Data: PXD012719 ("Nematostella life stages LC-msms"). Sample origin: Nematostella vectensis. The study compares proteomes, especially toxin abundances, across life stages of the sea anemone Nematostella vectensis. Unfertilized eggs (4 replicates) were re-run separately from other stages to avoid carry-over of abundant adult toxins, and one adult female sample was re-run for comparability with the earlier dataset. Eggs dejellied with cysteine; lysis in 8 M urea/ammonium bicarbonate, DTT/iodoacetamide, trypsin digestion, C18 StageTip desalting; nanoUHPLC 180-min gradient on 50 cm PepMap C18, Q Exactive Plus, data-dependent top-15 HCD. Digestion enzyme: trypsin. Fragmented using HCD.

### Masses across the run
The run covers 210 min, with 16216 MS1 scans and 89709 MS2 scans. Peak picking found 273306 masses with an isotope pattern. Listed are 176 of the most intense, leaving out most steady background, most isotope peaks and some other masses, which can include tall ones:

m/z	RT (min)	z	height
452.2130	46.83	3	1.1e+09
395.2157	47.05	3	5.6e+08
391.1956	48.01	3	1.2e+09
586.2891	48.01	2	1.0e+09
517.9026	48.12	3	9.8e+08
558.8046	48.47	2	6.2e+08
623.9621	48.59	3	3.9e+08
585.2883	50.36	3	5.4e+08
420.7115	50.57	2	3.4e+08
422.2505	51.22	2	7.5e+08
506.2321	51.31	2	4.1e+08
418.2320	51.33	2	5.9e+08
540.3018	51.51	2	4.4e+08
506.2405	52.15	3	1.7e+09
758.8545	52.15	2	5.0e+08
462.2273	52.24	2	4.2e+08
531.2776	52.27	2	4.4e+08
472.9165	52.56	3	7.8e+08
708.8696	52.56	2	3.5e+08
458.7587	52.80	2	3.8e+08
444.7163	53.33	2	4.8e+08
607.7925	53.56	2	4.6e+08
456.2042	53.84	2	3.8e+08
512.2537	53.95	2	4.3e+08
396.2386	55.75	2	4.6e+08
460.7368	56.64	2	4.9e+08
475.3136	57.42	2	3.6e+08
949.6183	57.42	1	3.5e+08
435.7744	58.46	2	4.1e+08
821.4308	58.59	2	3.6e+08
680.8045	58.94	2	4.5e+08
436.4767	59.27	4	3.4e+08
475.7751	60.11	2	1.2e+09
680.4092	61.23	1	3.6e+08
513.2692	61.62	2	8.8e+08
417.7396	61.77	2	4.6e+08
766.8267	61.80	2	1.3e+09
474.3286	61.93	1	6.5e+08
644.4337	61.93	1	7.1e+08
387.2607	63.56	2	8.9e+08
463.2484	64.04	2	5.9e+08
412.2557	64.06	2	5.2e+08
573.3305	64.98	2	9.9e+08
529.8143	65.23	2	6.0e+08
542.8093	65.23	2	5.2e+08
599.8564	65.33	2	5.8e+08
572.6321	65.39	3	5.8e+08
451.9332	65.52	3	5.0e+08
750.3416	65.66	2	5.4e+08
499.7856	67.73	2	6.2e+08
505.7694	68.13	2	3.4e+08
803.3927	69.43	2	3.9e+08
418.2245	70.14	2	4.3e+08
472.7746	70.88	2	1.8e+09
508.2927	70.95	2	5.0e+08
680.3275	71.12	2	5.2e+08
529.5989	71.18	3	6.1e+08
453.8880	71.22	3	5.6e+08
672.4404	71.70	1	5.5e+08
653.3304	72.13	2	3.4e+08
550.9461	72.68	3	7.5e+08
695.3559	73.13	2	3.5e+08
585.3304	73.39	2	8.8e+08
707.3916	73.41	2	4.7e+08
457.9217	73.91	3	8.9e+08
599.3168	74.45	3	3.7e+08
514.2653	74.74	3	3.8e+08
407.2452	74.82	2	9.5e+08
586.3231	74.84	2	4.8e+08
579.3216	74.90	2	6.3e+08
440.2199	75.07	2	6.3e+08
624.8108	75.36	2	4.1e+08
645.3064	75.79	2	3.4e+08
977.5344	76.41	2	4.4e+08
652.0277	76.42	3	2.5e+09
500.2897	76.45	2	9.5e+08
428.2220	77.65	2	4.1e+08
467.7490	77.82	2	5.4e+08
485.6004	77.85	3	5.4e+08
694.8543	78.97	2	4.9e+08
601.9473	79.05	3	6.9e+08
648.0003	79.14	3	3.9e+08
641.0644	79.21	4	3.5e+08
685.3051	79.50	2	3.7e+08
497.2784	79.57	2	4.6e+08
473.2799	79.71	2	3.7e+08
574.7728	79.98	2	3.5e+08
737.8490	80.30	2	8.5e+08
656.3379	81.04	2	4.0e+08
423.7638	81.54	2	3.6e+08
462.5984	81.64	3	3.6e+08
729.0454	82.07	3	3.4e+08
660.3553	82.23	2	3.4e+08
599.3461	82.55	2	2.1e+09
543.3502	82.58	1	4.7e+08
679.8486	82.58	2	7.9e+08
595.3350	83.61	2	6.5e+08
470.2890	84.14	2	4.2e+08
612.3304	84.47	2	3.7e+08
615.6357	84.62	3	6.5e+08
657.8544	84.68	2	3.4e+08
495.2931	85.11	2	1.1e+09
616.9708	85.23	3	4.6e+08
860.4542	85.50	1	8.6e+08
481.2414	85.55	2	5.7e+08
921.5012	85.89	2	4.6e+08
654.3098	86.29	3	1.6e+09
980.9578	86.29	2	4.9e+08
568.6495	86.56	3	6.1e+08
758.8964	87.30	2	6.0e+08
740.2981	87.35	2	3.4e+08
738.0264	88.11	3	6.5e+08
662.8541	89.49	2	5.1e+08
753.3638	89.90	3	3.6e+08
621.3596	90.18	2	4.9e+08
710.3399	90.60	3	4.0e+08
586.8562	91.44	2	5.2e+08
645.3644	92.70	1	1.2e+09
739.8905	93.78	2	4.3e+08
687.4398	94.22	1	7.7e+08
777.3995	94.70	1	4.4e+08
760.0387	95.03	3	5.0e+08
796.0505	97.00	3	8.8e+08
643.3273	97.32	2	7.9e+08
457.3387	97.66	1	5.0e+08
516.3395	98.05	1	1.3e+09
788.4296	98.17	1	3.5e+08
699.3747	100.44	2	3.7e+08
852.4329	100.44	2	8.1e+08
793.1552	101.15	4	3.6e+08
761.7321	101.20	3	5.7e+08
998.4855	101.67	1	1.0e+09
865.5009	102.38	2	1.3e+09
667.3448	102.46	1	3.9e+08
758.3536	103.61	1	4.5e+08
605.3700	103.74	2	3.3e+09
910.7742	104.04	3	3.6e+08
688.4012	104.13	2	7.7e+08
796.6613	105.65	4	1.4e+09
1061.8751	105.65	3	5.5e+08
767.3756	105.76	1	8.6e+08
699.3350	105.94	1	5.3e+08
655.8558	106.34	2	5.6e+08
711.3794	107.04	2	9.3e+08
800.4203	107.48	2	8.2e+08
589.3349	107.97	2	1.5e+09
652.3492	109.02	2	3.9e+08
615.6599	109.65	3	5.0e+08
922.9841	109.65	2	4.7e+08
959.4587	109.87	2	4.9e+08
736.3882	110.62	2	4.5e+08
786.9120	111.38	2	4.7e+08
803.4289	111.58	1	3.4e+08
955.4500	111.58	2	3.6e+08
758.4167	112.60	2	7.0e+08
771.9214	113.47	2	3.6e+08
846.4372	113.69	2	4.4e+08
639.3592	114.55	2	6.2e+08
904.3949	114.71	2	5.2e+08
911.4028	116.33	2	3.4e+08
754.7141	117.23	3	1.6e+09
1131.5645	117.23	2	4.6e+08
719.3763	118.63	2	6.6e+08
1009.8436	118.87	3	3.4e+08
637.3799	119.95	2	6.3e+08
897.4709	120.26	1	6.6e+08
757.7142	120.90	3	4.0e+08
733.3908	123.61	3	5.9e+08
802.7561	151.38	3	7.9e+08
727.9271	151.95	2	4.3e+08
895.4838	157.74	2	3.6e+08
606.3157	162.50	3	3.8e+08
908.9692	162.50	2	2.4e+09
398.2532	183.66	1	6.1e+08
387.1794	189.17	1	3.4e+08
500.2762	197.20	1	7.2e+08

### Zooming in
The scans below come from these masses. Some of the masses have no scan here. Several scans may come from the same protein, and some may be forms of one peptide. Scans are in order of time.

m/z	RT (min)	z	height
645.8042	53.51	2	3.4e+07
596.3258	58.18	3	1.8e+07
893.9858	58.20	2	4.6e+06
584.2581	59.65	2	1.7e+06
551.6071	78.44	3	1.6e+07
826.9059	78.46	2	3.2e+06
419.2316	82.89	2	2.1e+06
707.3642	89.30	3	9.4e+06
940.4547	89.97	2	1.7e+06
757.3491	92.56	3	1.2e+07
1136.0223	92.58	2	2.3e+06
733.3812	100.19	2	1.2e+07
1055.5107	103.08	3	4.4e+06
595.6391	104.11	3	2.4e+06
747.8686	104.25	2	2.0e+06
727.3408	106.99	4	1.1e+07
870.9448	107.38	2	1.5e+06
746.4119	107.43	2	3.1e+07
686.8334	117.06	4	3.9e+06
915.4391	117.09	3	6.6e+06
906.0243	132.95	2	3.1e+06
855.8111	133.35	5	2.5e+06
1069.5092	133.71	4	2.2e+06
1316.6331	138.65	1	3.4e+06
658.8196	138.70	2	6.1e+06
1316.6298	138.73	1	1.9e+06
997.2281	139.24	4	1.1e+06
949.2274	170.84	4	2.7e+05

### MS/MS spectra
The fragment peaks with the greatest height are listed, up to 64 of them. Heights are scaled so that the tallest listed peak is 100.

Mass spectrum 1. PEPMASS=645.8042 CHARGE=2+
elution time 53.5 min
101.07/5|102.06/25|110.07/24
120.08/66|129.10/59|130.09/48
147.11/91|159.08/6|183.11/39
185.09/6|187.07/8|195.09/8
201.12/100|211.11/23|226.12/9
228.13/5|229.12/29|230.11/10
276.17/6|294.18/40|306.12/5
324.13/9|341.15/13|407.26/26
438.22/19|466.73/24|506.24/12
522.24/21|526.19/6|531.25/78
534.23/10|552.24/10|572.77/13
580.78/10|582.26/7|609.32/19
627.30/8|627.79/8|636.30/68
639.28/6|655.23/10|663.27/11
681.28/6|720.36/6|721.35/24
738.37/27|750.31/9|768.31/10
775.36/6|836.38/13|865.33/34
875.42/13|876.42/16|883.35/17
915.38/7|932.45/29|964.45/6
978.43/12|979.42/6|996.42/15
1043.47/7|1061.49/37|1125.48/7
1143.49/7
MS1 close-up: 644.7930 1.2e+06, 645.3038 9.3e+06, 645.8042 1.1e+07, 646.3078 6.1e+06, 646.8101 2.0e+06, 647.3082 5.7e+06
What each peak is:
| m/z | ion |
|---|---|
| 102.06 | a(1)+ |
| 110.07 | immonium H |
| 120.08 | immonium F |
| 129.10 | y(1)-H2O+ |
| 130.09 | y(1)-NH3+ |
| 147.11 | y(1)+ |
| 159.08 | internal EG-CO |
| 187.07 | internal EG |
| 195.09 | internal GH |
| 201.12 | a(2)+ |
| 211.11 | b(2)-H2O+ |
| 229.12 | b(2)+ |
| 276.17 | y(2)-H2O+ |
| 294.18 | y(2)+ |
| 306.12 | internal EGH-H2O |
| 324.13 | internal EGH |
| 341.15 | b(6)++ |
| 407.26 | y(3)+ |
| 438.22 | y(7)++ |
| 466.73 | y(8)++ |
| 522.24 | y(9)-H2O++ |
| 531.25 | y(9)++ |
| 534.23 | b(5)-H2O+ |
| 552.24 | b(5)+ |
| 580.78 | y(10)++ |
| 609.32 | y(5)+ |
| 636.30 | p-H2O++ |
| 663.27 | b(6)-H2O+ |
| 681.28 | b(6)+ |
| 720.36 | y(6)-H2O+ |
| 738.37 | y(6)+ |
| 750.31 | b(7)-H2O+ |
| 768.31 | b(7)+ |
| 865.33 | b(8)-H2O+ |
| 875.42 | y(7)+ |
| 876.42 | y(7)+ isotope |
| 883.35 | b(8)+ |
| 932.45 | y(8)+ |
| 978.43 | b(9)-H2O+ |
| 996.42 | b(9)+ |
| 1043.47 | y(9)-H2O+ |
| 1061.49 | y(9)+ |
| 1125.48 | b(10)-H2O+ |
| 1143.49 | b(10)+ |
Peptide: EVEGHESDLFK with an M+1 precursor (0.90)
Protein: Gelsolin-like domain-containing protein (NEMVEDRAFT_v1g243391, A7S7K4)

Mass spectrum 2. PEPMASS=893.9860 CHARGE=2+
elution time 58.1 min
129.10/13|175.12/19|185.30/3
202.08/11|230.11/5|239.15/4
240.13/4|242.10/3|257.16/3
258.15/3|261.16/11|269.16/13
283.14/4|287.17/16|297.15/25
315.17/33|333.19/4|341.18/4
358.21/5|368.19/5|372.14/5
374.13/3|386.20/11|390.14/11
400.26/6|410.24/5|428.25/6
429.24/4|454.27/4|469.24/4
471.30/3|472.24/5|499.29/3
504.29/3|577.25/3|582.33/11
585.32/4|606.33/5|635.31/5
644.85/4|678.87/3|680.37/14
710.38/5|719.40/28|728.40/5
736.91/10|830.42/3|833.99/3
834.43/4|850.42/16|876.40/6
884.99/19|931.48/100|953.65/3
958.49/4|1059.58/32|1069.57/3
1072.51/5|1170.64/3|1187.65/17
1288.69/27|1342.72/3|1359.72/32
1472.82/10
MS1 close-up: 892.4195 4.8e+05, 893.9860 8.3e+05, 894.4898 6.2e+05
What each peak is:
| m/z | ion |
|---|---|
| 175.12 | y(1)+ |
| 202.08 | b(3)+ |
| 230.11 | internal TQ |
| 240.13 | internal GSI-H2O |
| 257.16 | internal QK |
| 258.15 | internal GSI |
| 287.17 | a(4)+ |
| 297.15 | b(4)-H2O+ |
| 315.17 | b(4)+ |
| 333.19 | y(3)+ |
| 341.18 | internal KPD |
| 358.21 | internal TQK |
| 400.26 | a(5)+ |
| 410.24 | b(5)-H2O+ |
| 428.25 | b(5)+ |
| 429.24 | internal ATQK |
| 469.24 | internal QKPD |
| 471.30 | a(6)+ |
| 499.29 | b(6)+ |
| 582.33 | b(7)-H2O+ |
| 585.32 | y(11)-H2O++ |
| 606.33 | y(6)+ |
| 644.85 | y(12)++ |
| 680.37 | y(13)++ |
| 710.38 | b(8)-H2O+ |
| 719.40 | y(7)+ |
| 728.40 | b(8)+ |
| 736.91 | y(14)++ |
| 834.43 | y(8)+ |
| 884.99 | p-H2O++ |
| 931.48 | y(9)+ |
| 1059.58 | y(10)+ |
| 1187.65 | y(11)+ |
| 1288.69 | y(12)+ |
| 1359.72 | y(13)+ |
| 1472.82 | y(14)+ |
Peptide: GGSIIATQKPDITTAASR (0.99)
Protein: P-type domain-containing protein (NEMVEDRAFT_v1g165897, A7S392)

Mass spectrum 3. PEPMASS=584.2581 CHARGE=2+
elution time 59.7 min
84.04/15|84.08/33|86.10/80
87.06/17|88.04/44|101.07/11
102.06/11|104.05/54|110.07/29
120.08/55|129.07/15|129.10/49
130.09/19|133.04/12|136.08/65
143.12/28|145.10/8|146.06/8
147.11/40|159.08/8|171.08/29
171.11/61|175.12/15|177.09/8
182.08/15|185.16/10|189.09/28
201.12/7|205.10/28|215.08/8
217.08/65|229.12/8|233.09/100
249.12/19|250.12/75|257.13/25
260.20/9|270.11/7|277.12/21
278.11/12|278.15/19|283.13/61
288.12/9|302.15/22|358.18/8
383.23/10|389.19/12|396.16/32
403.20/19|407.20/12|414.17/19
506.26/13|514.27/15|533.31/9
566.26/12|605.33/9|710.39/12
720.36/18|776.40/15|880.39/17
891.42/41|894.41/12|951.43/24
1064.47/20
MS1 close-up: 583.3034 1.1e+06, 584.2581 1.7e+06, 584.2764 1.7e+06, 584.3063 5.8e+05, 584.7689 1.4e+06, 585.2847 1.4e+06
What each peak is:
| m/z | ion |
|---|---|
| 84.04 | immonium E-H2O |
| 84.08 | immonium K-NH3 |
| 88.04 | immonium D |
| 102.06 | immonium E |
| 104.05 | immonium M |
| 129.10 | y(1)-H2O+ |
| 130.09 | y(1)-NH3+ |
| 133.04 | immonium C(cam) |
| 147.11 | y(1)+ |
| 189.09 | a(2)+ |
| 217.08 | b(2)+ |
| 270.11 | b(3)-H2O+ |
| 278.15 | y(2)+ |
| 288.12 | b(3)+ |
| 389.19 | y(3)-H2O+ |
| 407.20 | y(3)+ |
| 506.26 | y(4)+ |
| 605.33 | y(5)+ |
| 720.36 | y(6)+ |
| 880.39 | y(7)+ |
| 951.43 | y(8)+ |
Peptide: TDAC[Carbamidomethyl]DVVEMK (0.90)
Protein: Fibronectin type-III domain-containing protein (NEMVEDRAFT_v1g242265, A7S1W3)

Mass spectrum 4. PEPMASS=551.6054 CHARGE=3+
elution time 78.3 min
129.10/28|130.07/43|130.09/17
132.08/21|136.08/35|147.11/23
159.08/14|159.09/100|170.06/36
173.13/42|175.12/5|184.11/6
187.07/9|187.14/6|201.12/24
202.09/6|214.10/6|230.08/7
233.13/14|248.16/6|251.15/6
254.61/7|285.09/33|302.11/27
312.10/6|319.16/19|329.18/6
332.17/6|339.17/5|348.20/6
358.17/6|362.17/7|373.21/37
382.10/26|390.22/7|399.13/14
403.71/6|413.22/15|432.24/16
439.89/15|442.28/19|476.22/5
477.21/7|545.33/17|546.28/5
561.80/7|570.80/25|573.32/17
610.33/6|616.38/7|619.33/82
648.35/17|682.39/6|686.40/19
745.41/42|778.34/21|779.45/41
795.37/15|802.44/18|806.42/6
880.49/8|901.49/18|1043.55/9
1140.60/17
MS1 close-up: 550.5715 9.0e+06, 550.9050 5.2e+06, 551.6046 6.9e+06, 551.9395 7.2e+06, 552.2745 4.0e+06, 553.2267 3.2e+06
What each peak is:
| m/z | ion |
|---|---|
| 129.10 | y(1)-H2O+ |
| 130.09 | y(1)-NH3+ |
| 136.08 | immonium Y |
| 147.11 | y(1)+ |
| 159.09 | immonium W |
| 230.08 | internal DN |
| 251.15 | internal HI |
| 302.11 | b(2)+ |
| 319.16 | y(3)+ |
| 348.20 | internal PHI |
| 358.17 | internal PPY |
| 362.17 | internal PYT |
| 390.22 | y(7)++ |
| 399.13 | b(3)-NH3+ |
| 413.22 | y(11)+++ |
| 432.24 | y(4)+ |
| 545.33 | y(5)+ |
| 561.80 | y(10)-H2O++ |
| 570.80 | y(10)++ |
| 610.33 | y(11)-H2O++ |
| 619.33 | y(11)++ |
| 682.39 | y(6)+ |
| 779.45 | y(7)+ |
| 880.49 | y(8)+ |
| 1043.55 | y(9)+ |
| 1140.60 | y(10)+ |
Peptide: WDNPPYTPHIIGDK (0.99)
Protein: P-type domain-containing protein (NEMVEDRAFT_v1g165897, A7S392)

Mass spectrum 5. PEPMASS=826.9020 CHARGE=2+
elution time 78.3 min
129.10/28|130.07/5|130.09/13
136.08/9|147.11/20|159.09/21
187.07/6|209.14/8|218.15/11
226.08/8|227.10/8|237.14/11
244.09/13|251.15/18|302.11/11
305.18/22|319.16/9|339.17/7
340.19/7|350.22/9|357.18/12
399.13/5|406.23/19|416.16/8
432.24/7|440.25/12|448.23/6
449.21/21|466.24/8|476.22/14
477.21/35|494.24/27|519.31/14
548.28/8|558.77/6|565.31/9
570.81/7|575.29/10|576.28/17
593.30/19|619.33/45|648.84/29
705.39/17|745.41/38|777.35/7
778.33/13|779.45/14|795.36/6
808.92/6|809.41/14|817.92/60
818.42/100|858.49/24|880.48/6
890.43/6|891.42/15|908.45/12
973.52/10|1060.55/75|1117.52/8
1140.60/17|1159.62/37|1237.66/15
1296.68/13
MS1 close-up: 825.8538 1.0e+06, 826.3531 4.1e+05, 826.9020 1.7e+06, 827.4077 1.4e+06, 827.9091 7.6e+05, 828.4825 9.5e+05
Same neutral mass as scan 4, at another charge and at about the same time. The peaks in common include scan 4's b(2)+, y(1)+, y(3)+, y(4)+, y(7)+, y(10)+, y(10)++ and y(11)++.
What each peak is:
| m/z | ion |
|---|---|
| 129.10 | y(1)-H2O+ |
| 130.09 | y(1)-NH3+ |
| 136.08 | immonium Y |
| 147.11 | y(1)+ |
| 159.09 | immonium W |
| 302.11 | b(2)+ |
| 319.16 | y(3)+ |
| 399.13 | b(3)-NH3+ |
| 416.16 | b(3)+ |
| 432.24 | y(4)+ |
| 570.81 | y(10)++ |
| 619.33 | y(11)++ |
| 779.45 | y(7)+ |
| 1140.60 | y(10)+ |
| 1237.66 | y(11)+ |
Peptide: WDNPPYTPHIIGDK (0.90)
Protein: P-type domain-containing protein (NEMVEDRAFT_v1g165897, A7S392)

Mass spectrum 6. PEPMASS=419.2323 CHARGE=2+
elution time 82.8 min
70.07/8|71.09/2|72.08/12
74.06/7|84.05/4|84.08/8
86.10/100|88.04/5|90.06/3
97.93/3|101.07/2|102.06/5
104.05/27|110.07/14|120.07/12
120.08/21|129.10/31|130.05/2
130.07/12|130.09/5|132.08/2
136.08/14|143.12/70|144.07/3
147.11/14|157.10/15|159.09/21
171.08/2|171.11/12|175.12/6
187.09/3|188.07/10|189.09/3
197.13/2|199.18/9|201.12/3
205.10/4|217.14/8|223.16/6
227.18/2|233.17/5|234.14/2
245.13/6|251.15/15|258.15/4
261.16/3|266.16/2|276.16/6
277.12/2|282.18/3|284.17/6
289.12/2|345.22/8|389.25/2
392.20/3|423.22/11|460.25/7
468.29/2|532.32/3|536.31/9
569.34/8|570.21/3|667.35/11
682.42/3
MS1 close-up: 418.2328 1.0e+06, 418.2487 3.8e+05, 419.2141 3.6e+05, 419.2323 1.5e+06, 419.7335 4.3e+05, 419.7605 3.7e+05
What each peak is:
| m/z | ion |
|---|---|
| 84.05 | immonium E-H2O |
| 84.08 | immonium K-NH3 |
| 86.10 | immonium L/I |
| 102.06 | immonium E |
| 104.05 | immonium M |
| 120.08 | immonium F |
| 129.10 | y(1)-H2O+ |
| 130.09 | y(1)-NH3+ |
| 143.12 | a(2)+ |
| 147.11 | y(1)+ |
| 171.11 | b(2)+ |
| 217.14 | internal LM-CO |
| 233.17 | internal LF-CO |
| 245.13 | internal LM |
| 258.15 | y(2)-H2O+ |
| 261.16 | internal LF |
| 276.16 | y(2)+ |
| 277.12 | internal FE |
| 392.20 | internal MLF |
| 423.22 | y(3)+ |
| 536.31 | y(4)+ |
| 667.35 | y(5)+ |
Peptide: GLMLFEK (0.99)
Protein: Fibronectin type-III domain-containing protein (NEMVEDRAFT_v1g242265, A7S1W3)

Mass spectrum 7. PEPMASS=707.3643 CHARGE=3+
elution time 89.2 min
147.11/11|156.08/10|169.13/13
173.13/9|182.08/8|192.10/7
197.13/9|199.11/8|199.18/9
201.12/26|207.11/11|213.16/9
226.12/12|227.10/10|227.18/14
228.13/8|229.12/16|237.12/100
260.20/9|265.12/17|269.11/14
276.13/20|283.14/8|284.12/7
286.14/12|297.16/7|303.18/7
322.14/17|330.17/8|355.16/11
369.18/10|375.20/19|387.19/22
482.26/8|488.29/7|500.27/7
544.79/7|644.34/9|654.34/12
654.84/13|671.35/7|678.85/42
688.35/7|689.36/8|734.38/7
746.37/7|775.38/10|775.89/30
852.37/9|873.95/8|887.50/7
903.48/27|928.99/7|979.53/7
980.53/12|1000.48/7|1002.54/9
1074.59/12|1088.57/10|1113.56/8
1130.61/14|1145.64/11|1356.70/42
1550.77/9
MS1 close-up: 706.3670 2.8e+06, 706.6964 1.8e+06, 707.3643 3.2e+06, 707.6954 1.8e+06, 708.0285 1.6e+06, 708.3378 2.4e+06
What each peak is:
| m/z | ion |
|---|---|
| 147.11 | y(1)+ |
| 228.13 | internal GAV |
| 237.12 | a(2)+ |
| 260.20 | y(2)+ |
| 265.12 | b(2)+ |
| 284.12 | internal PEG |
| 322.14 | b(3)+ |
| 330.17 | internal TLD |
| 355.16 | internal PEGA |
| 387.19 | internal GTLD |
| 678.85 | y(13)++ |
| 746.37 | b(7)-H2O+ |
| 903.48 | y(8)+ |
| 1002.54 | y(9)+ |
| 1130.61 | y(11)+ |
| 1356.70 | y(13)+ |
Peptide: TYGTLDIPEGAVGDDEVKLK (0.90)
Protein: Fibronectin type-III domain-containing protein (NEMVEDRAFT_v1g242265, A7S1W3)

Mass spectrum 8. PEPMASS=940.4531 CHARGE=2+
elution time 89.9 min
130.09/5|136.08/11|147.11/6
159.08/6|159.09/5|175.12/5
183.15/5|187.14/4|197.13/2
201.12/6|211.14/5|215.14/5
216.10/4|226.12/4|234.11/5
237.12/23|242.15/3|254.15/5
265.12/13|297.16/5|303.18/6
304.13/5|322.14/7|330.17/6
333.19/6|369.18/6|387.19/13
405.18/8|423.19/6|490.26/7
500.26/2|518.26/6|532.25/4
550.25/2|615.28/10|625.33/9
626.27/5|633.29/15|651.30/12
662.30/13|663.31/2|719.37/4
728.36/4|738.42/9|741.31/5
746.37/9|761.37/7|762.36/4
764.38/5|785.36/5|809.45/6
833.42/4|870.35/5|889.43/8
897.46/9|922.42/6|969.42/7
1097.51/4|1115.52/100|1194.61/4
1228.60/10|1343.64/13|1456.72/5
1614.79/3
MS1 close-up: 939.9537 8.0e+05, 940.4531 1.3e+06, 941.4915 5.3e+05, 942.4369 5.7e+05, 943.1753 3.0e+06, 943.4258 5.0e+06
What each peak is:
| m/z | ion |
|---|---|
| 130.09 | y(1)-NH3+ |
| 136.08 | immonium Y |
| 147.11 | y(1)+ |
| 159.08 | internal GT |
| 183.15 | internal IP-CO |
| 187.14 | internal TL-CO |
| 197.13 | internal TL-H2O |
| 211.14 | internal IP |
| 215.14 | internal TL |
| 237.12 | a(2)+ |
| 265.12 | b(2)+ |
| 304.13 | b(3)-H2O+ |
| 322.14 | b(3)+ |
| 330.17 | internal TLD |
| 387.19 | internal GTLD |
| 405.18 | b(4)-H2O+ |
| 423.19 | b(4)+ |
| 518.26 | b(5)-H2O+ |
| 633.29 | b(6)-H2O+ |
| 651.30 | b(6)+ |
| 662.30 | y(6)+ |
| 663.31 | y(13)-H2O++ |
| 746.37 | b(7)-H2O+ |
| 761.37 | y(7)+ |
| 764.38 | b(7)+ |
| 889.43 | y(9)+ |
| 1097.51 | y(11)-H2O+ |
| 1115.52 | y(11)+ |
| 1228.60 | y(12)+ |
| 1343.64 | y(13)+ |
| 1456.72 | y(14)+ |
| 1614.79 | y(16)+ |
Peptide: TYGTLDIPEGAVGDDEVK with an M+1 precursor (0.99)
Protein: Fibronectin type-III domain-containing protein (NEMVEDRAFT_v1g242265, A7S1W3)

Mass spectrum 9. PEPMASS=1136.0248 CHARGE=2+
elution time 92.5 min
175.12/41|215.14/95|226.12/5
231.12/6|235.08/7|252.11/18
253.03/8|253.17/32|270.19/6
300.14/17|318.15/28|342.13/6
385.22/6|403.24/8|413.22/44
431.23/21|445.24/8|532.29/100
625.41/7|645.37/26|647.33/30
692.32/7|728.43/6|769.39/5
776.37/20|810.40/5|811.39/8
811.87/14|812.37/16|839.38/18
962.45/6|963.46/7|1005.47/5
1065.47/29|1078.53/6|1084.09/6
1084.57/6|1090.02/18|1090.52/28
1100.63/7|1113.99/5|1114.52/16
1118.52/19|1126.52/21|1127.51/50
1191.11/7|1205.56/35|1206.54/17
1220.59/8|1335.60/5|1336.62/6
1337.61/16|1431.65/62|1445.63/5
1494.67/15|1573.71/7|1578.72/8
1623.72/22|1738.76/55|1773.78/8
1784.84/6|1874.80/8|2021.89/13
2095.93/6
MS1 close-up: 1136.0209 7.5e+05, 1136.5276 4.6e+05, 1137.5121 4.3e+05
What each peak is:
| m/z | ion |
|---|---|
| 175.12 | y(1)+ |
| 253.17 | b(2)-NH3+ |
| 270.19 | b(2)+ |
| 532.29 | b(4)+ |
| 647.33 | y(5)+ |
| 692.32 | b(5)+ |
| 776.37 | y(6)+ |
| 811.39 | a(6)+ |
| 812.37 | b(14)++ |
| 839.38 | b(6)+ |
| 1065.47 | b(8)+ |
| 1118.52 | b(9)-H2O+ |
| 1126.52 | p-H2O++ |
| 1205.56 | y(11)+ |
| 1431.65 | y(13)+ |
| 1494.67 | b(13)+ |
| 1578.72 | y(14)+ |
| 1623.72 | b(14)+ |
| 1738.76 | y(15)+ |
| 2095.93 | b(18)+ |
Peptide: LRFDC[Carbamidomethyl]FPEAGATEELC[Carbamidomethyl]QAR with an M+1 precursor (0.90)
Protein: P-type domain-containing protein (NEMVEDRAFT_v1g165897, A7S392)

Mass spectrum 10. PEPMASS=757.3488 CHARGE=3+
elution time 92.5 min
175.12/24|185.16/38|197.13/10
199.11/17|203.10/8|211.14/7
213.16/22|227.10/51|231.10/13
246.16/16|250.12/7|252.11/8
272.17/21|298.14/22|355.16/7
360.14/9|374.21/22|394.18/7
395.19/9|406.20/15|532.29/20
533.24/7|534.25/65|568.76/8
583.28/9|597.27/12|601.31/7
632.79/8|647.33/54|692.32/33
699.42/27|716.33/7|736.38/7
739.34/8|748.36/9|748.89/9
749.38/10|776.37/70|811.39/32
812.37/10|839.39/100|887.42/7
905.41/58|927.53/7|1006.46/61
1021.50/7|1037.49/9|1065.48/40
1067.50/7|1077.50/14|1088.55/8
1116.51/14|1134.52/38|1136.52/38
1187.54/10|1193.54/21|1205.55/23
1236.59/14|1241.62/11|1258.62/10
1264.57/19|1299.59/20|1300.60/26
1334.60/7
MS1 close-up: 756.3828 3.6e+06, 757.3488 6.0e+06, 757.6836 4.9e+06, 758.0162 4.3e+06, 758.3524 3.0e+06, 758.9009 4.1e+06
What each peak is:
| m/z | ion |
|---|---|
| 175.12 | y(1)+ |
| 199.11 | internal PE-CO |
| 203.10 | internal TE-CO |
| 227.10 | internal PE |
| 231.10 | internal TE |
| 246.16 | y(2)+ |
| 298.14 | internal PEA |
| 355.16 | internal PEAG |
| 360.14 | internal C[Carbamidomethyl]QA |
| 374.21 | y(3)+ |
| 532.29 | b(4)+ |
| 533.24 | b(8)++ |
| 534.25 | y(4)+ |
| 568.76 | b(9)++ |
| 597.27 | b(10)++ |
| 632.79 | b(11)++ |
| 647.33 | y(5)+ |
| 692.32 | b(5)+ |
| 716.33 | y(13)++ |
| 776.37 | y(6)+ |
| 811.39 | a(6)+ |
| 839.39 | b(6)+ |
| 905.41 | y(7)+ |
| 1006.46 | y(8)+ |
| 1037.49 | a(8)+ |
| 1065.48 | b(8)+ |
| 1077.50 | y(9)+ |
| 1116.51 | y(10)-H2O+ |
| 1134.52 | y(10)+ |
| 1136.52 | b(9)+ |
| 1187.54 | y(11)-H2O+ |
| 1193.54 | b(10)+ |
| 1205.55 | y(11)+ |
| 1264.57 | b(11)+ |
| 1334.60 | y(12)+ |
Peptide: LRFDC[Carbamidomethyl]FPEAGATEELC[Carbamidomethyl]QAR (0.99)
Protein: P-type domain-containing protein (NEMVEDRAFT_v1g165897, A7S392)

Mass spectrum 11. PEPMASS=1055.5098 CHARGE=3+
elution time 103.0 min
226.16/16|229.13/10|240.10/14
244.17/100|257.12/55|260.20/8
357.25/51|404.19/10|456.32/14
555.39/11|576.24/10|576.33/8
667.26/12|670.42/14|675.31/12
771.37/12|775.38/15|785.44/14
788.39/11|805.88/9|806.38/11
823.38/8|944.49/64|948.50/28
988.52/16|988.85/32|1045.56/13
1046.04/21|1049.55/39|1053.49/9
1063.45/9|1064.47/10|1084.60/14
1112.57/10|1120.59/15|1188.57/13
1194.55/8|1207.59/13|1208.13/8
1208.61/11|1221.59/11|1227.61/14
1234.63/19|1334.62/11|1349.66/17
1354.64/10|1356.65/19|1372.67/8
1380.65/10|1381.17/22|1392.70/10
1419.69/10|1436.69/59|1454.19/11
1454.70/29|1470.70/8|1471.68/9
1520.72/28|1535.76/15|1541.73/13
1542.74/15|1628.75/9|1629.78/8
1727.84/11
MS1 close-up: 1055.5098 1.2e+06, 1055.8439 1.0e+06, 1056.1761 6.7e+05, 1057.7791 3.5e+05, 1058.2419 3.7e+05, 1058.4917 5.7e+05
What each peak is:
| m/z | ion |
|---|---|
| 226.16 | y(2)-H2O+ |
| 229.13 | a(3)+ |
| 240.10 | b(3)-NH3+ |
| 244.17 | y(2)+ |
| 257.12 | b(3)+ |
| 357.25 | y(3)+ |
| 404.19 | b(4)+ |
| 456.32 | y(4)+ |
| 555.39 | y(5)+ |
| 576.24 | b(6)+ |
| 670.42 | y(6)+ |
| 675.31 | b(7)+ |
| 771.37 | b(16)++ |
| 785.44 | y(7)+ |
| 788.39 | b(8)+ |
| 805.88 | b(17)-H2O++ |
| 806.38 | b(17)-NH3++ |
| 944.49 | b(9)+ |
| 948.50 | y(8)+ |
| 1049.55 | y(9)+ |
| 1120.59 | y(10)+ |
| 1188.57 | y(23)++ |
| 1227.61 | b(12)+ |
| 1234.63 | y(11)+ |
| 1349.66 | y(12)+ |
| 1356.65 | b(13)+ |
| 1380.65 | y(27)++ |
| 1436.69 | y(13)+ |
| 1454.19 | y(28)++ |
| 1454.70 | y(28)++ isotope |
| 1470.70 | b(15)+ |
| 1535.76 | y(14)+ |
| 1541.73 | b(16)+ |
| 1542.74 | b(16)+ isotope |
| 1628.75 | b(17)+ |
| 1727.84 | b(18)+ |
Peptide: NAAFGDVLRPADEGGASVSDNATYDDVVLPK with an M+1 precursor (0.99)
Protein: Fibronectin type-III domain-containing protein (NEMVEDRAFT_v1g242265, A7S1W3)

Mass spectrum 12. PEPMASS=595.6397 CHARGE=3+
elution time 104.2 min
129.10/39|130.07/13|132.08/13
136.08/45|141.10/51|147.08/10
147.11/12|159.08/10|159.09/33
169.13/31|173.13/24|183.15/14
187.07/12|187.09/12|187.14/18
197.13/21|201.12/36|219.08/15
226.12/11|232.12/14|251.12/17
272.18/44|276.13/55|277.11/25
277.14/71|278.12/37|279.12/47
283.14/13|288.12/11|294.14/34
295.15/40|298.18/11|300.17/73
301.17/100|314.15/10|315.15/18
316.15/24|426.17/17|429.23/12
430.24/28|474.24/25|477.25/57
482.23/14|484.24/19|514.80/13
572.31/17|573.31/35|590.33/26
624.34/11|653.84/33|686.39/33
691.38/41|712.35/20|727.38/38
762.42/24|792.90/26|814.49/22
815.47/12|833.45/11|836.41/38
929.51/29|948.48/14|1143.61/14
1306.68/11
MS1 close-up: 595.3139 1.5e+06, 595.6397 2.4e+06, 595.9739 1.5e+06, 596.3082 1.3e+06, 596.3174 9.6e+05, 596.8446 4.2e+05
What each peak is:
| m/z | ion |
|---|---|
| 136.08 | immonium Y |
| 173.13 | a(2)+ |
| 201.12 | b(2)+ |
| 314.15 | b(3)-H2O+ |
| 426.17 | internal FYD |
| 474.24 | y(4)+ |
| 514.80 | y(9)++ |
| 572.31 | y(10)++ |
| 573.31 | y(5)+ |
| 653.84 | y(11)++ |
| 686.39 | y(6)+ |
| 727.38 | y(12)++ |
| 792.90 | y(13)++ |
| 814.49 | y(7)+ |
| 836.41 | y(14)++ |
| 929.51 | y(8)+ |
| 1143.61 | y(10)+ |
| 1306.68 | y(11)+ |
Peptide: ISMFYDVDKLVNANR (0.99)
Protein: Fibronectin type-III domain-containing protein (NEMVEDRAFT_v1g242265, A7S1W3)

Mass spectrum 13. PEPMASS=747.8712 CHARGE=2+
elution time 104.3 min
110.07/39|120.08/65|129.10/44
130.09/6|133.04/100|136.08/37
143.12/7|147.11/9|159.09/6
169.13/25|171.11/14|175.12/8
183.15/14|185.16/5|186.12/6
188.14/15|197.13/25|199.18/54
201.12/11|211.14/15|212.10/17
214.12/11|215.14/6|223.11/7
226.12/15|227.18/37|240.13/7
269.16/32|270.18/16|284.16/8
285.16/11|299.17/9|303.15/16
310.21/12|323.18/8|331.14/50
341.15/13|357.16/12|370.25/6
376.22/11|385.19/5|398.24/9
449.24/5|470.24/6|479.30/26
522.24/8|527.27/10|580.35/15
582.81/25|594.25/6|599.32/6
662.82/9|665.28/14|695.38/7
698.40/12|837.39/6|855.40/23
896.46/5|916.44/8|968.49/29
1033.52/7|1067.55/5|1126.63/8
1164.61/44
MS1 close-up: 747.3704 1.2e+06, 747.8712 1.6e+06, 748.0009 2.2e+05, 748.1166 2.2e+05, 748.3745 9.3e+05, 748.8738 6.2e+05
What each peak is:
| m/z | ion |
|---|---|
| 110.07 | immonium H |
| 133.04 | immonium C(cam) |
| 143.12 | a(2)+ |
| 171.11 | b(2)+ |
| 269.16 | y(2)+ |
| 303.15 | a(3)+ |
| 310.21 | internal PVL |
| 331.14 | b(3)+ |
| 357.16 | internal C[Carbamidomethyl]PV |
| 470.24 | internal C[Carbamidomethyl]PVL |
| 479.30 | y(4)+ |
| 527.27 | b(5)+ |
| 580.35 | y(5)+ |
| 582.81 | y(10)++ |
| 662.82 | y(11)++ |
| 695.38 | y(6)+ |
| 837.39 | y(7)-H2O+ |
| 855.40 | y(7)+ |
| 968.49 | y(8)+ |
| 1067.55 | y(9)+ |
| 1164.61 | y(10)+ |
Peptide: LGC[Carbamidomethyl]PVLC[Carbamidomethyl]DTPLHI (0.99)
Protein: P-type domain-containing protein (NEMVEDRAFT_v1g165897, A7S392)

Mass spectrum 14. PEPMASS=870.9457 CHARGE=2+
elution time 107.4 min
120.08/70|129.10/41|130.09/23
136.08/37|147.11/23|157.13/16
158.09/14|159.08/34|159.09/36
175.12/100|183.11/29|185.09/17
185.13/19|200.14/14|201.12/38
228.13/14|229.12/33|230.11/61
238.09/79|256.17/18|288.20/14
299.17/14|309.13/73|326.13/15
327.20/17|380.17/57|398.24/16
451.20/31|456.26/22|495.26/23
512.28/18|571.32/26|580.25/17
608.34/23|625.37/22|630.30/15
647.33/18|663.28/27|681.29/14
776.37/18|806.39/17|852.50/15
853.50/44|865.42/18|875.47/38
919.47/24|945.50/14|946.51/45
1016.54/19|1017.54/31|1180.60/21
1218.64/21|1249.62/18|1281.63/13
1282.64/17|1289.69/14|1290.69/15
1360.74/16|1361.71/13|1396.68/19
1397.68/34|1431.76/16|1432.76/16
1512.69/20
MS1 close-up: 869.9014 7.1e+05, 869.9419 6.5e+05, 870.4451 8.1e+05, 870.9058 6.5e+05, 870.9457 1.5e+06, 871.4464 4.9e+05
What each peak is:
| m/z | ion |
|---|---|
| 136.08 | immonium Y |
| 158.09 | y(1)-NH3+ |
| 159.08 | b(2)+ |
| 175.12 | y(1)+ |
| 230.11 | b(3)+ |
| 288.20 | y(2)+ |
| 647.33 | y(5)+ |
| 945.50 | y(8)+ |
| 946.51 | y(8)+ isotope |
| 1016.54 | y(9)+ |
| 1017.54 | y(9)+ isotope |
Peptide: SAALDTYANAITEEIR with an M+3 precursor (0.60); or SAALDTYAN[Deamidated]AITEEIR with an M+2 precursor (0.15)
A deamidated peptide is hard to tell from a heavier isotope of the unmodified one.
Protein: Fibronectin type-III domain-containing protein (NEMVEDRAFT_v1g242265, A7S1W3), if the peptide is right

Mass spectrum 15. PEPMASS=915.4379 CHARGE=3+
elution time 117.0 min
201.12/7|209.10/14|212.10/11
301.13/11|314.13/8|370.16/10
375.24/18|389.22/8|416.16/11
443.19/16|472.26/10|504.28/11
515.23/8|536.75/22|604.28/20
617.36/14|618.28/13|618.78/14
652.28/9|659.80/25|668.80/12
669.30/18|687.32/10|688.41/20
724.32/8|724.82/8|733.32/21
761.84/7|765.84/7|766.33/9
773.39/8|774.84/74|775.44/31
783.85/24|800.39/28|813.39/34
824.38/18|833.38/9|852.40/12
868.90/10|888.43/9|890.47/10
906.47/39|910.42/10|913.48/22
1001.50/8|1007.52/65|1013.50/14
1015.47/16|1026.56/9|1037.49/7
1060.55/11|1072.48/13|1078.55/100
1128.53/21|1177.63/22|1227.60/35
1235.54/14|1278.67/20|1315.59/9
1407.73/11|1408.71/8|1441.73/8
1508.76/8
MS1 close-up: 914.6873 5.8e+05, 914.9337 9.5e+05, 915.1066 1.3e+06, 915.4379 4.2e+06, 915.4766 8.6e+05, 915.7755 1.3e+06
What each peak is:
| m/z | ion |
|---|---|
| 201.12 | internal SL |
| 301.13 | b(2)+ |
| 370.16 | b(6)++ |
| 375.24 | y(3)+ |
| 416.16 | b(3)+ |
| 504.28 | y(4)+ |
| 515.23 | b(4)+ |
| 536.75 | b(9)++ |
| 617.36 | y(5)+ |
| 618.28 | b(10)++ |
| 618.78 | b(10)++ isotope |
| 652.28 | b(5)+ |
| 659.80 | b(11)-H2O++ |
| 668.80 | b(11)++ |
| 669.30 | b(11)++ isotope |
| 688.41 | y(6)+ |
| 724.32 | b(12)-H2O++ |
| 724.82 | b(12)-H2O++ isotope |
| 733.32 | b(12)++ |
| 774.84 | b(13)-H2O++ |
| 775.44 | y(7)+ |
| 783.85 | b(13)++ |
| 824.38 | b(14)-H2O++ |
| 833.38 | b(14)++ |
| 852.40 | b(7)+ |
| 868.90 | b(15)++ |
| 906.47 | y(8)+ |
| 910.42 | b(16)-H2O++ |
| 1007.52 | y(9)+ |
| 1015.47 | b(8)+ |
| 1060.55 | y(10)-H2O+ |
| 1072.48 | b(9)+ |
| 1078.55 | y(10)+ |
| 1177.63 | y(11)+ |
| 1235.54 | b(10)+ |
| 1278.67 | y(12)+ |
| 1407.73 | y(13)+ |
| 1508.76 | y(14)+ |
Peptide: HYDVHSLYGYTETVATMSALESIR with an M+1 precursor (0.99)
Protein: P-type domain-containing protein (NEMVEDRAFT_v1g165897, A7S392)

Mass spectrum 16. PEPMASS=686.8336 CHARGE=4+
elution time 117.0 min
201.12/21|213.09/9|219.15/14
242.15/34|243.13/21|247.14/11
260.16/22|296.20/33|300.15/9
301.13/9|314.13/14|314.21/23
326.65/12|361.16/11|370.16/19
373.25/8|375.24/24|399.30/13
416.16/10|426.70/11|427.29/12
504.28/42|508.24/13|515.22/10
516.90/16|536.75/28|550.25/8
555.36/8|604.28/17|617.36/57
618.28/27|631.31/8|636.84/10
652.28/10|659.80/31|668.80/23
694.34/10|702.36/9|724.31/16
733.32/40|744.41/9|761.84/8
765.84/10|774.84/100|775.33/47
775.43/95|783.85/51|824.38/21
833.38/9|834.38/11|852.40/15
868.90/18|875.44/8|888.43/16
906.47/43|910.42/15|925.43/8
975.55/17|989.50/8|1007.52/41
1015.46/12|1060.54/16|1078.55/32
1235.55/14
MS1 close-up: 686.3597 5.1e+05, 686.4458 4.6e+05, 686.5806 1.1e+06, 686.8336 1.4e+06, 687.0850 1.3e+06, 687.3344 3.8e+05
What each peak is:
| m/z | ion |
|---|---|
| 201.12 | internal SL |
| 243.13 | internal LE |
| 301.13 | b(2)+ |
| 326.65 | b(5)++ |
| 361.16 | b(6)-H2O++ |
| 370.16 | b(6)++ |
| 375.24 | y(3)+ |
| 416.16 | b(3)+ |
| 426.70 | b(7)++ |
| 504.28 | y(4)+ |
| 508.24 | b(8)++ |
| 515.22 | b(4)+ |
| 536.75 | b(9)++ |
| 617.36 | y(5)+ |
| 618.28 | b(10)++ |
| 652.28 | b(5)+ |
| 659.80 | b(11)-H2O++ |
| 668.80 | b(11)++ |
| 724.31 | b(12)-H2O++ |
| 733.32 | b(12)++ |
| 774.84 | b(13)-H2O++ |
| 775.43 | y(7)+ |
| 783.85 | b(13)++ |
| 824.38 | b(14)-H2O++ |
| 833.38 | b(14)++ |
| 834.38 | b(7)-H2O+ |
| 852.40 | b(7)+ |
| 868.90 | b(15)++ |
| 906.47 | y(8)+ |
| 910.42 | b(16)-H2O++ |
| 989.50 | y(9)-H2O+ |
| 1007.52 | y(9)+ |
| 1015.46 | b(8)+ |
| 1060.54 | y(10)-H2O+ |
| 1078.55 | y(10)+ |
| 1235.55 | b(10)+ |
Peptide: HYDVHSLYGYTETVATMSALESIR with an M+1 precursor (0.99)
Protein: P-type domain-containing protein (NEMVEDRAFT_v1g165897, A7S392)

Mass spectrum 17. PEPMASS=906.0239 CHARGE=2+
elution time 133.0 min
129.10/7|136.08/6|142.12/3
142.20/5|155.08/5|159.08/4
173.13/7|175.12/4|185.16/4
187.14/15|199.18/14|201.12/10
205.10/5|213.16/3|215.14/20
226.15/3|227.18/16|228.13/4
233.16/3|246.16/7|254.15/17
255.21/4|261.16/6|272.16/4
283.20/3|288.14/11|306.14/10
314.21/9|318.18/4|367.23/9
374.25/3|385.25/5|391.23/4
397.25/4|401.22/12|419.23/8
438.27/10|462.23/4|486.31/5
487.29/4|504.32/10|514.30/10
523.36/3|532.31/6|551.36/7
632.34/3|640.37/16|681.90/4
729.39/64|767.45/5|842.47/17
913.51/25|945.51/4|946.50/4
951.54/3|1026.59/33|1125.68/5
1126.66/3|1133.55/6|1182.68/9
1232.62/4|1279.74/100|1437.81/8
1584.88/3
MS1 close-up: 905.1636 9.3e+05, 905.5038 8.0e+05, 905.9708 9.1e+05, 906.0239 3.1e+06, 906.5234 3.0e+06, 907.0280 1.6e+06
What each peak is:
| m/z | ion |
|---|---|
| 155.08 | internal PG |
| 159.08 | internal GT |
| 173.13 | internal LS-CO |
| 175.12 | y(1)+ |
| 185.16 | internal VL-CO |
| 199.18 | a(2)+ |
| 201.12 | internal LS |
| 205.10 | internal FG |
| 213.16 | internal VL |
| 227.18 | b(2)+ |
| 233.16 | internal LF-CO |
| 246.16 | y(2)+ |
| 254.15 | internal PGV |
| 261.16 | internal LF |
| 288.14 | internal FGT-H2O |
| 306.14 | internal FGT |
| 318.18 | internal LFG |
| 367.23 | internal PGVL |
| 374.25 | b(3)+ |
| 419.23 | internal LFGT |
| 438.27 | internal PGVLA |
| 462.23 | y(4)+ |
| 504.32 | a(5)+ |
| 514.30 | b(5)-H2O+ |
| 532.31 | b(5)+ |
| 551.36 | internal PGVLAL |
| 632.34 | y(6)+ |
| 640.37 | y(13)++ |
| 681.90 | y(14)-H2O++ |
| 729.39 | y(7)+ |
| 767.45 | b(8)-H2O+ |
| 842.47 | y(8)+ |
| 913.51 | y(9)+ |
| 1026.59 | y(10)+ |
| 1182.68 | y(12)+ |
| 1279.74 | y(13)+ |
| 1437.81 | y(15)+ |
| 1584.88 | y(16)+ |
Peptide: LLFGTPGVLALPGLSEAR (0.99)
Protein: Fibronectin type-III domain-containing protein (NEMVEDRAFT_v1g242265, A7S1W3)

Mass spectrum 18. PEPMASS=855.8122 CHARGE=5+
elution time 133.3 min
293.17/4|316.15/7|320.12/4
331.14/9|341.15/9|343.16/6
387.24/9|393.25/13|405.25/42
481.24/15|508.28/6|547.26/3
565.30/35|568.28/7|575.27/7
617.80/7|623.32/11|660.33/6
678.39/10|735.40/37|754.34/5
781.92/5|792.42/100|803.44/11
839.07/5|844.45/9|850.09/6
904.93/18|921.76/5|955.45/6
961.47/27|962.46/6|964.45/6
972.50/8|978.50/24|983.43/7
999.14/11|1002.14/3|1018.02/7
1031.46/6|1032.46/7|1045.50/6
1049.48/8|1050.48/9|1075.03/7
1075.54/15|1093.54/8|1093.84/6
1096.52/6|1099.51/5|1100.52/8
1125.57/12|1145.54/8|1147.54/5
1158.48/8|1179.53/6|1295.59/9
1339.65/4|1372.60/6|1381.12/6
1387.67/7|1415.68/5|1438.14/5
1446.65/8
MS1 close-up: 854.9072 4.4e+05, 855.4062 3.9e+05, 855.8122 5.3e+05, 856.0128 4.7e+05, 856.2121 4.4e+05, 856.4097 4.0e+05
What each peak is:
| m/z | ion |
|---|---|
| 316.15 | internal TVD |
| 320.12 | internal GDF |
| 341.15 | internal PQD |
| 343.16 | internal QDV |
| 387.24 | b(3)-H2O+ |
| 393.25 | y(3)+ |
| 405.25 | b(3)+ |
| 481.24 | y(9)-NH3++ |
| 508.28 | y(4)+ |
| 565.30 | y(5)+ |
| 568.28 | internal PQDVQ |
| 678.39 | y(6)+ |
| 735.40 | y(7)+ |
| 792.42 | y(8)+ |
| 844.45 | b(7)+ |
| 961.47 | y(9)-NH3+ |
| 962.46 | b(15)++ |
| 972.50 | b(8)+ |
| 978.50 | y(9)+ |
| 1045.50 | y(19)-H2O++ |
| 1075.54 | y(10)-NH3+ |
| 1099.51 | b(27)+++ |
| 1387.67 | b(11)+ |
Peptide: YKIPQDVQWNDIEYMKDHLDFTVDSTNWGGLGDFVK with an M+1 precursor (0.80); or YKIPQDVQWNDIEYMKDHLDFTVDSTN[Deamidated]WGGLGDFVK (0.10)
A deamidated peptide is hard to tell from a heavier isotope of the unmodified one.
Protein: P-type domain-containing protein (NEMVEDRAFT_v1g165897, A7S392)

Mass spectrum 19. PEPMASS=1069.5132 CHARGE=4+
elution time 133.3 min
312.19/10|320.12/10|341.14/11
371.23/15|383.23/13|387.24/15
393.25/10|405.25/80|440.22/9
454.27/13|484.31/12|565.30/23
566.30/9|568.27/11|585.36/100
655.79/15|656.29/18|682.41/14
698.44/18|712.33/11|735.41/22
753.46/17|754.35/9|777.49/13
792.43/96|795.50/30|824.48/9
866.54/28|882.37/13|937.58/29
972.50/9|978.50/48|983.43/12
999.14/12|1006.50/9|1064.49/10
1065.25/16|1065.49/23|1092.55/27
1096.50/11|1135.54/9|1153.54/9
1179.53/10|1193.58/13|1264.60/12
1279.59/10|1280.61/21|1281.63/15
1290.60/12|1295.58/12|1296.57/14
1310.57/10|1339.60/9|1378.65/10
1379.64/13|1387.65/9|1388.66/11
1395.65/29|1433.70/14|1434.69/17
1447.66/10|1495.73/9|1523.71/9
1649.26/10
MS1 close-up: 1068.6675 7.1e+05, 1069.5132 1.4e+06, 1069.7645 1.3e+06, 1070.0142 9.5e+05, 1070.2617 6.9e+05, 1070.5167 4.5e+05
What each peak is:
| m/z | ion |
|---|---|
| 320.12 | internal GDF |
| 341.14 | internal PQD |
| 387.24 | b(3)-H2O+ |
| 393.25 | y(3)+ |
| 405.25 | b(3)+ |
| 440.22 | internal PQDV |
| 565.30 | y(5)+ |
| 568.27 | internal PQDVQ |
| 735.41 | y(7)+ |
| 754.35 | internal PQDVQW |
| 792.43 | y(8)+ |
| 972.50 | b(8)+ |
| 978.50 | y(9)+ |
| 1092.55 | y(10)+ |
| 1193.58 | y(11)+ |
| 1280.61 | y(12)+ |
| 1290.60 | y(33)+++ |
| 1387.65 | b(11)+ |
| 1388.66 | b(11)+ isotope |
| 1395.65 | y(13)+ |
Peptide: YKIPQDVQWNDIEYMKDHLDFTVDSTNWGGLGDFVK with an M+1 precursor (0.65); or YKIPQDVQWN[Deamidated]DIEYMKDHLDFTVDSTNWGGLGDFVK (0.20)
A deamidated peptide is hard to tell from a heavier isotope of the unmodified one.
Protein: P-type domain-containing protein (NEMVEDRAFT_v1g165897, A7S392)

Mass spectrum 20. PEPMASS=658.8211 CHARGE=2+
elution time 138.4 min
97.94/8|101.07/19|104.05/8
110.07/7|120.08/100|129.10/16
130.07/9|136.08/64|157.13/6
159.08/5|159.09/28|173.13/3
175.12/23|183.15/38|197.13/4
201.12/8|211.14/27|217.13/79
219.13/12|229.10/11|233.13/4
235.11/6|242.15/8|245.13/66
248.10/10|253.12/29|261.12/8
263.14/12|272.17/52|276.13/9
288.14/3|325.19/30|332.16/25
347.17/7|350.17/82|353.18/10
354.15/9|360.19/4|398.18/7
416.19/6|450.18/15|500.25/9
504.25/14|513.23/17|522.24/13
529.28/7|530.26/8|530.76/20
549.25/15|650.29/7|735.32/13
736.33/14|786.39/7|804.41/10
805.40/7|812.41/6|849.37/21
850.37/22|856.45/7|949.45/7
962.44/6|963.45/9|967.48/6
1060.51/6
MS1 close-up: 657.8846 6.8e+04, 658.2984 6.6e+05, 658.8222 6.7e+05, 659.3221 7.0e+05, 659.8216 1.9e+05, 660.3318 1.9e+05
What each peak is:
| m/z | ion |
|---|---|
| 101.07 | immonium Q |
| 120.08 | immonium F |
| 136.08 | immonium Y |
| 159.09 | immonium W |
| 235.11 | y(2)-H2O+ |
| 242.15 | internal LGA |
| 253.12 | y(2)+ |
| 276.13 | internal GAF |
| 288.14 | b(2)+ |
| 332.16 | y(3)-H2O+ |
| 350.17 | y(3)+ |
| 398.18 | b(3)-H2O+ |
| 416.19 | b(3)+ |
| 513.23 | y(4)+ |
| 529.28 | b(4)+ |
| 786.39 | b(7)-H2O+ |
| 804.41 | b(7)+ |
| 949.45 | b(8)-H2O+ |
| 967.48 | b(8)+ |
Peptide: WTQLGAFYPFS (0.99)
Protein: P-type domain-containing protein (NEMVEDRAFT_v1g165897, A7S392)

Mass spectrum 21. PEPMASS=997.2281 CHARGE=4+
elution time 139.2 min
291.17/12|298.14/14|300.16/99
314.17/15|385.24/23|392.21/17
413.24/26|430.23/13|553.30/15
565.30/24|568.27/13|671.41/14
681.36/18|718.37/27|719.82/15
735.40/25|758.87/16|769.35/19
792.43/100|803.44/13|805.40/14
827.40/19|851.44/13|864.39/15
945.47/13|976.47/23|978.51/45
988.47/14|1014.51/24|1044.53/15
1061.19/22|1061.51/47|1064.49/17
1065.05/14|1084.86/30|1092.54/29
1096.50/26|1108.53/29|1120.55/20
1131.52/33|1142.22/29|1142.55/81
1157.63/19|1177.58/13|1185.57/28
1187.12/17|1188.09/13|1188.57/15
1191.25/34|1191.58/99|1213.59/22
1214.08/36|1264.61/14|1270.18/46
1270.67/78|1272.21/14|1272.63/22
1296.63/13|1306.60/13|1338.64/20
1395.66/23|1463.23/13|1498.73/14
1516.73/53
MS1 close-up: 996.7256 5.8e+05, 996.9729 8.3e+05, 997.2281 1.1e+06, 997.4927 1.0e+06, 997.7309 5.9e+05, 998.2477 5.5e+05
What each peak is:
| m/z | ion |
|---|---|
| 553.30 | b(5)+ |
| 565.30 | y(5)+ |
| 568.27 | internal PQDVQ |
| 681.36 | b(6)+ |
| 718.37 | y(7)-NH3+ |
| 735.40 | y(7)+ |
| 792.43 | y(8)+ |
| 978.51 | y(9)+ |
| 1064.49 | b(26)+++ |
| 1092.54 | y(10)+ |
| 1096.50 | b(9)+ |
| 1191.58 | b(10)-H2O+ |
| 1338.64 | b(11)+ |
| 1395.66 | y(13)+ |
Peptide: IPQDVQWNDIEYMKDHLDFTVDSTNWGGLGDFVK with an M+3 precursor (0.90)
Protein: P-type domain-containing protein (NEMVEDRAFT_v1g165897, A7S392)

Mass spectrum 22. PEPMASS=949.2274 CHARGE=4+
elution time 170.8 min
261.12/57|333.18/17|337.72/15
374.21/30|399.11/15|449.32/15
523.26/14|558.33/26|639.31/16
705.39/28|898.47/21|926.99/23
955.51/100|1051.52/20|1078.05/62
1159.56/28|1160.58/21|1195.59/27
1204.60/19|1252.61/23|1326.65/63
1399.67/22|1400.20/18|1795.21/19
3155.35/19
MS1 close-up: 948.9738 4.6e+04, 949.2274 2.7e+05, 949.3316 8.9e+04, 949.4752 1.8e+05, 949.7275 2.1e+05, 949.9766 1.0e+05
What each peak is:
| m/z | ion |
|---|---|
| 261.12 | internal PY |
| 333.18 | y(3)+ |
| 374.21 | internal LPY |
| 558.33 | y(5)+ |
| 705.39 | y(6)+ |
| 926.99 | y(16)++ |
| 955.51 | y(17)++ |
| 1078.05 | y(19)++ |
| 1252.61 | y(22)++ |
| 1399.67 | y(24)++ |
Peptide: MLPYLYTLFFDAYNMGSTVARPLFFEFPKDAK with an M+1 precursor (0.90)
Protein: P-type domain-containing protein (NEMVEDRAFT_v1g165897, A7S392)

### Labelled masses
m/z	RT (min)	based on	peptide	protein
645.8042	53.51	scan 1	EVEGHESDLFK with an M+1 precursor	Gelsolin-like domain-containing protein (A7S7K4)
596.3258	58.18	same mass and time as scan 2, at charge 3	GGSIIATQKPDITTAASR	P-type domain-containing protein (A7S392)
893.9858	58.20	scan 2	GGSIIATQKPDITTAASR	P-type domain-containing protein (A7S392)
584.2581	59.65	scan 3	TDAC[Carbamidomethyl]DVVEMK	Fibronectin type-III domain-containing protein (A7S1W3)
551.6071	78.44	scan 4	WDNPPYTPHIIGDK	P-type domain-containing protein (A7S392)
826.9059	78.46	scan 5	WDNPPYTPHIIGDK	P-type domain-containing protein (A7S392)
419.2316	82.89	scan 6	GLMLFEK	Fibronectin type-III domain-containing protein (A7S1W3)
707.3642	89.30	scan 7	TYGTLDIPEGAVGDDEVKLK	Fibronectin type-III domain-containing protein (A7S1W3)
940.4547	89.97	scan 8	TYGTLDIPEGAVGDDEVK with an M+1 precursor	Fibronectin type-III domain-containing protein (A7S1W3)
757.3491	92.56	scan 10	LRFDC[Carbamidomethyl]FPEAGATEELC[Carbamidomethyl]QAR	P-type domain-containing protein (A7S392)
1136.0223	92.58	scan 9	LRFDC[Carbamidomethyl]FPEAGATEELC[Carbamidomethyl]QAR with an M+1 precursor	P-type domain-containing protein (A7S392)
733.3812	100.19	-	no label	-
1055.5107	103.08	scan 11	NAAFGDVLRPADEGGASVSDNATYDDVVLPK with an M+1 precursor	Fibronectin type-III domain-containing protein (A7S1W3)
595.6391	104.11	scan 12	ISMFYDVDKLVNANR	Fibronectin type-III domain-containing protein (A7S1W3)
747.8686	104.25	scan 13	LGC[Carbamidomethyl]PVLC[Carbamidomethyl]DTPLHI	P-type domain-containing protein (A7S392)
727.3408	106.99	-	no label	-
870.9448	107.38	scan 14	SAALDTYANAITEEIR with an M+3 precursor (uncertain)	Fibronectin type-III domain-containing protein (A7S1W3), if the peptide is right
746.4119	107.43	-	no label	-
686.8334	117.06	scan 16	HYDVHSLYGYTETVATMSALESIR with an M+1 precursor	P-type domain-containing protein (A7S392)
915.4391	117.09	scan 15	HYDVHSLYGYTETVATMSALESIR with an M+1 precursor	P-type domain-containing protein (A7S392)
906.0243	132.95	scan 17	LLFGTPGVLALPGLSEAR	Fibronectin type-III domain-containing protein (A7S1W3)
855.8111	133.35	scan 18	YKIPQDVQWNDIEYMKDHLDFTVDSTNWGGLGDFVK with an M+1 precursor (uncertain)	P-type domain-containing protein (A7S392)
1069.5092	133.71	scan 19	YKIPQDVQWNDIEYMKDHLDFTVDSTNWGGLGDFVK with an M+1 precursor (uncertain)	P-type domain-containing protein (A7S392)
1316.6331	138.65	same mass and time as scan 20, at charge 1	WTQLGAFYPFS	P-type domain-containing protein (A7S392)
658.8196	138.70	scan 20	WTQLGAFYPFS	P-type domain-containing protein (A7S392)
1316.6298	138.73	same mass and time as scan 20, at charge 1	WTQLGAFYPFS	P-type domain-containing protein (A7S392)
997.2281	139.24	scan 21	IPQDVQWNDIEYMKDHLDFTVDSTNWGGLGDFVK with an M+3 precursor	P-type domain-containing protein (A7S392)
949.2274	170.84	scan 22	MLPYLYTLFFDAYNMGSTVARPLFFEFPKDAK with an M+1 precursor	P-type domain-containing protein (A7S392)

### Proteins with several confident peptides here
- Scans 2, 4, 5, 9, 10, 13, 15, 16, 18, 19, 20, 21 and 22: 9 peptides of P-type domain-containing protein (NEMVEDRAFT_v1g165897, A7S392). These scans cover residues 5-23, 320-355, 465-478, 495-518, 588-598, 632-663, 730-742 and 744-761 of its 796 residues.
- Scans 3, 6, 7, 8, 11, 12 and 17: 7 peptides of Fibronectin type-III domain-containing protein (NEMVEDRAFT_v1g242265, A7S1W3). These scans cover residues 5219-5228, 5876-5893, 6298-6317, 6378-6392, 6460-6466 and 6743-6773 of its 6840 residues. Scan 14 may belong here too.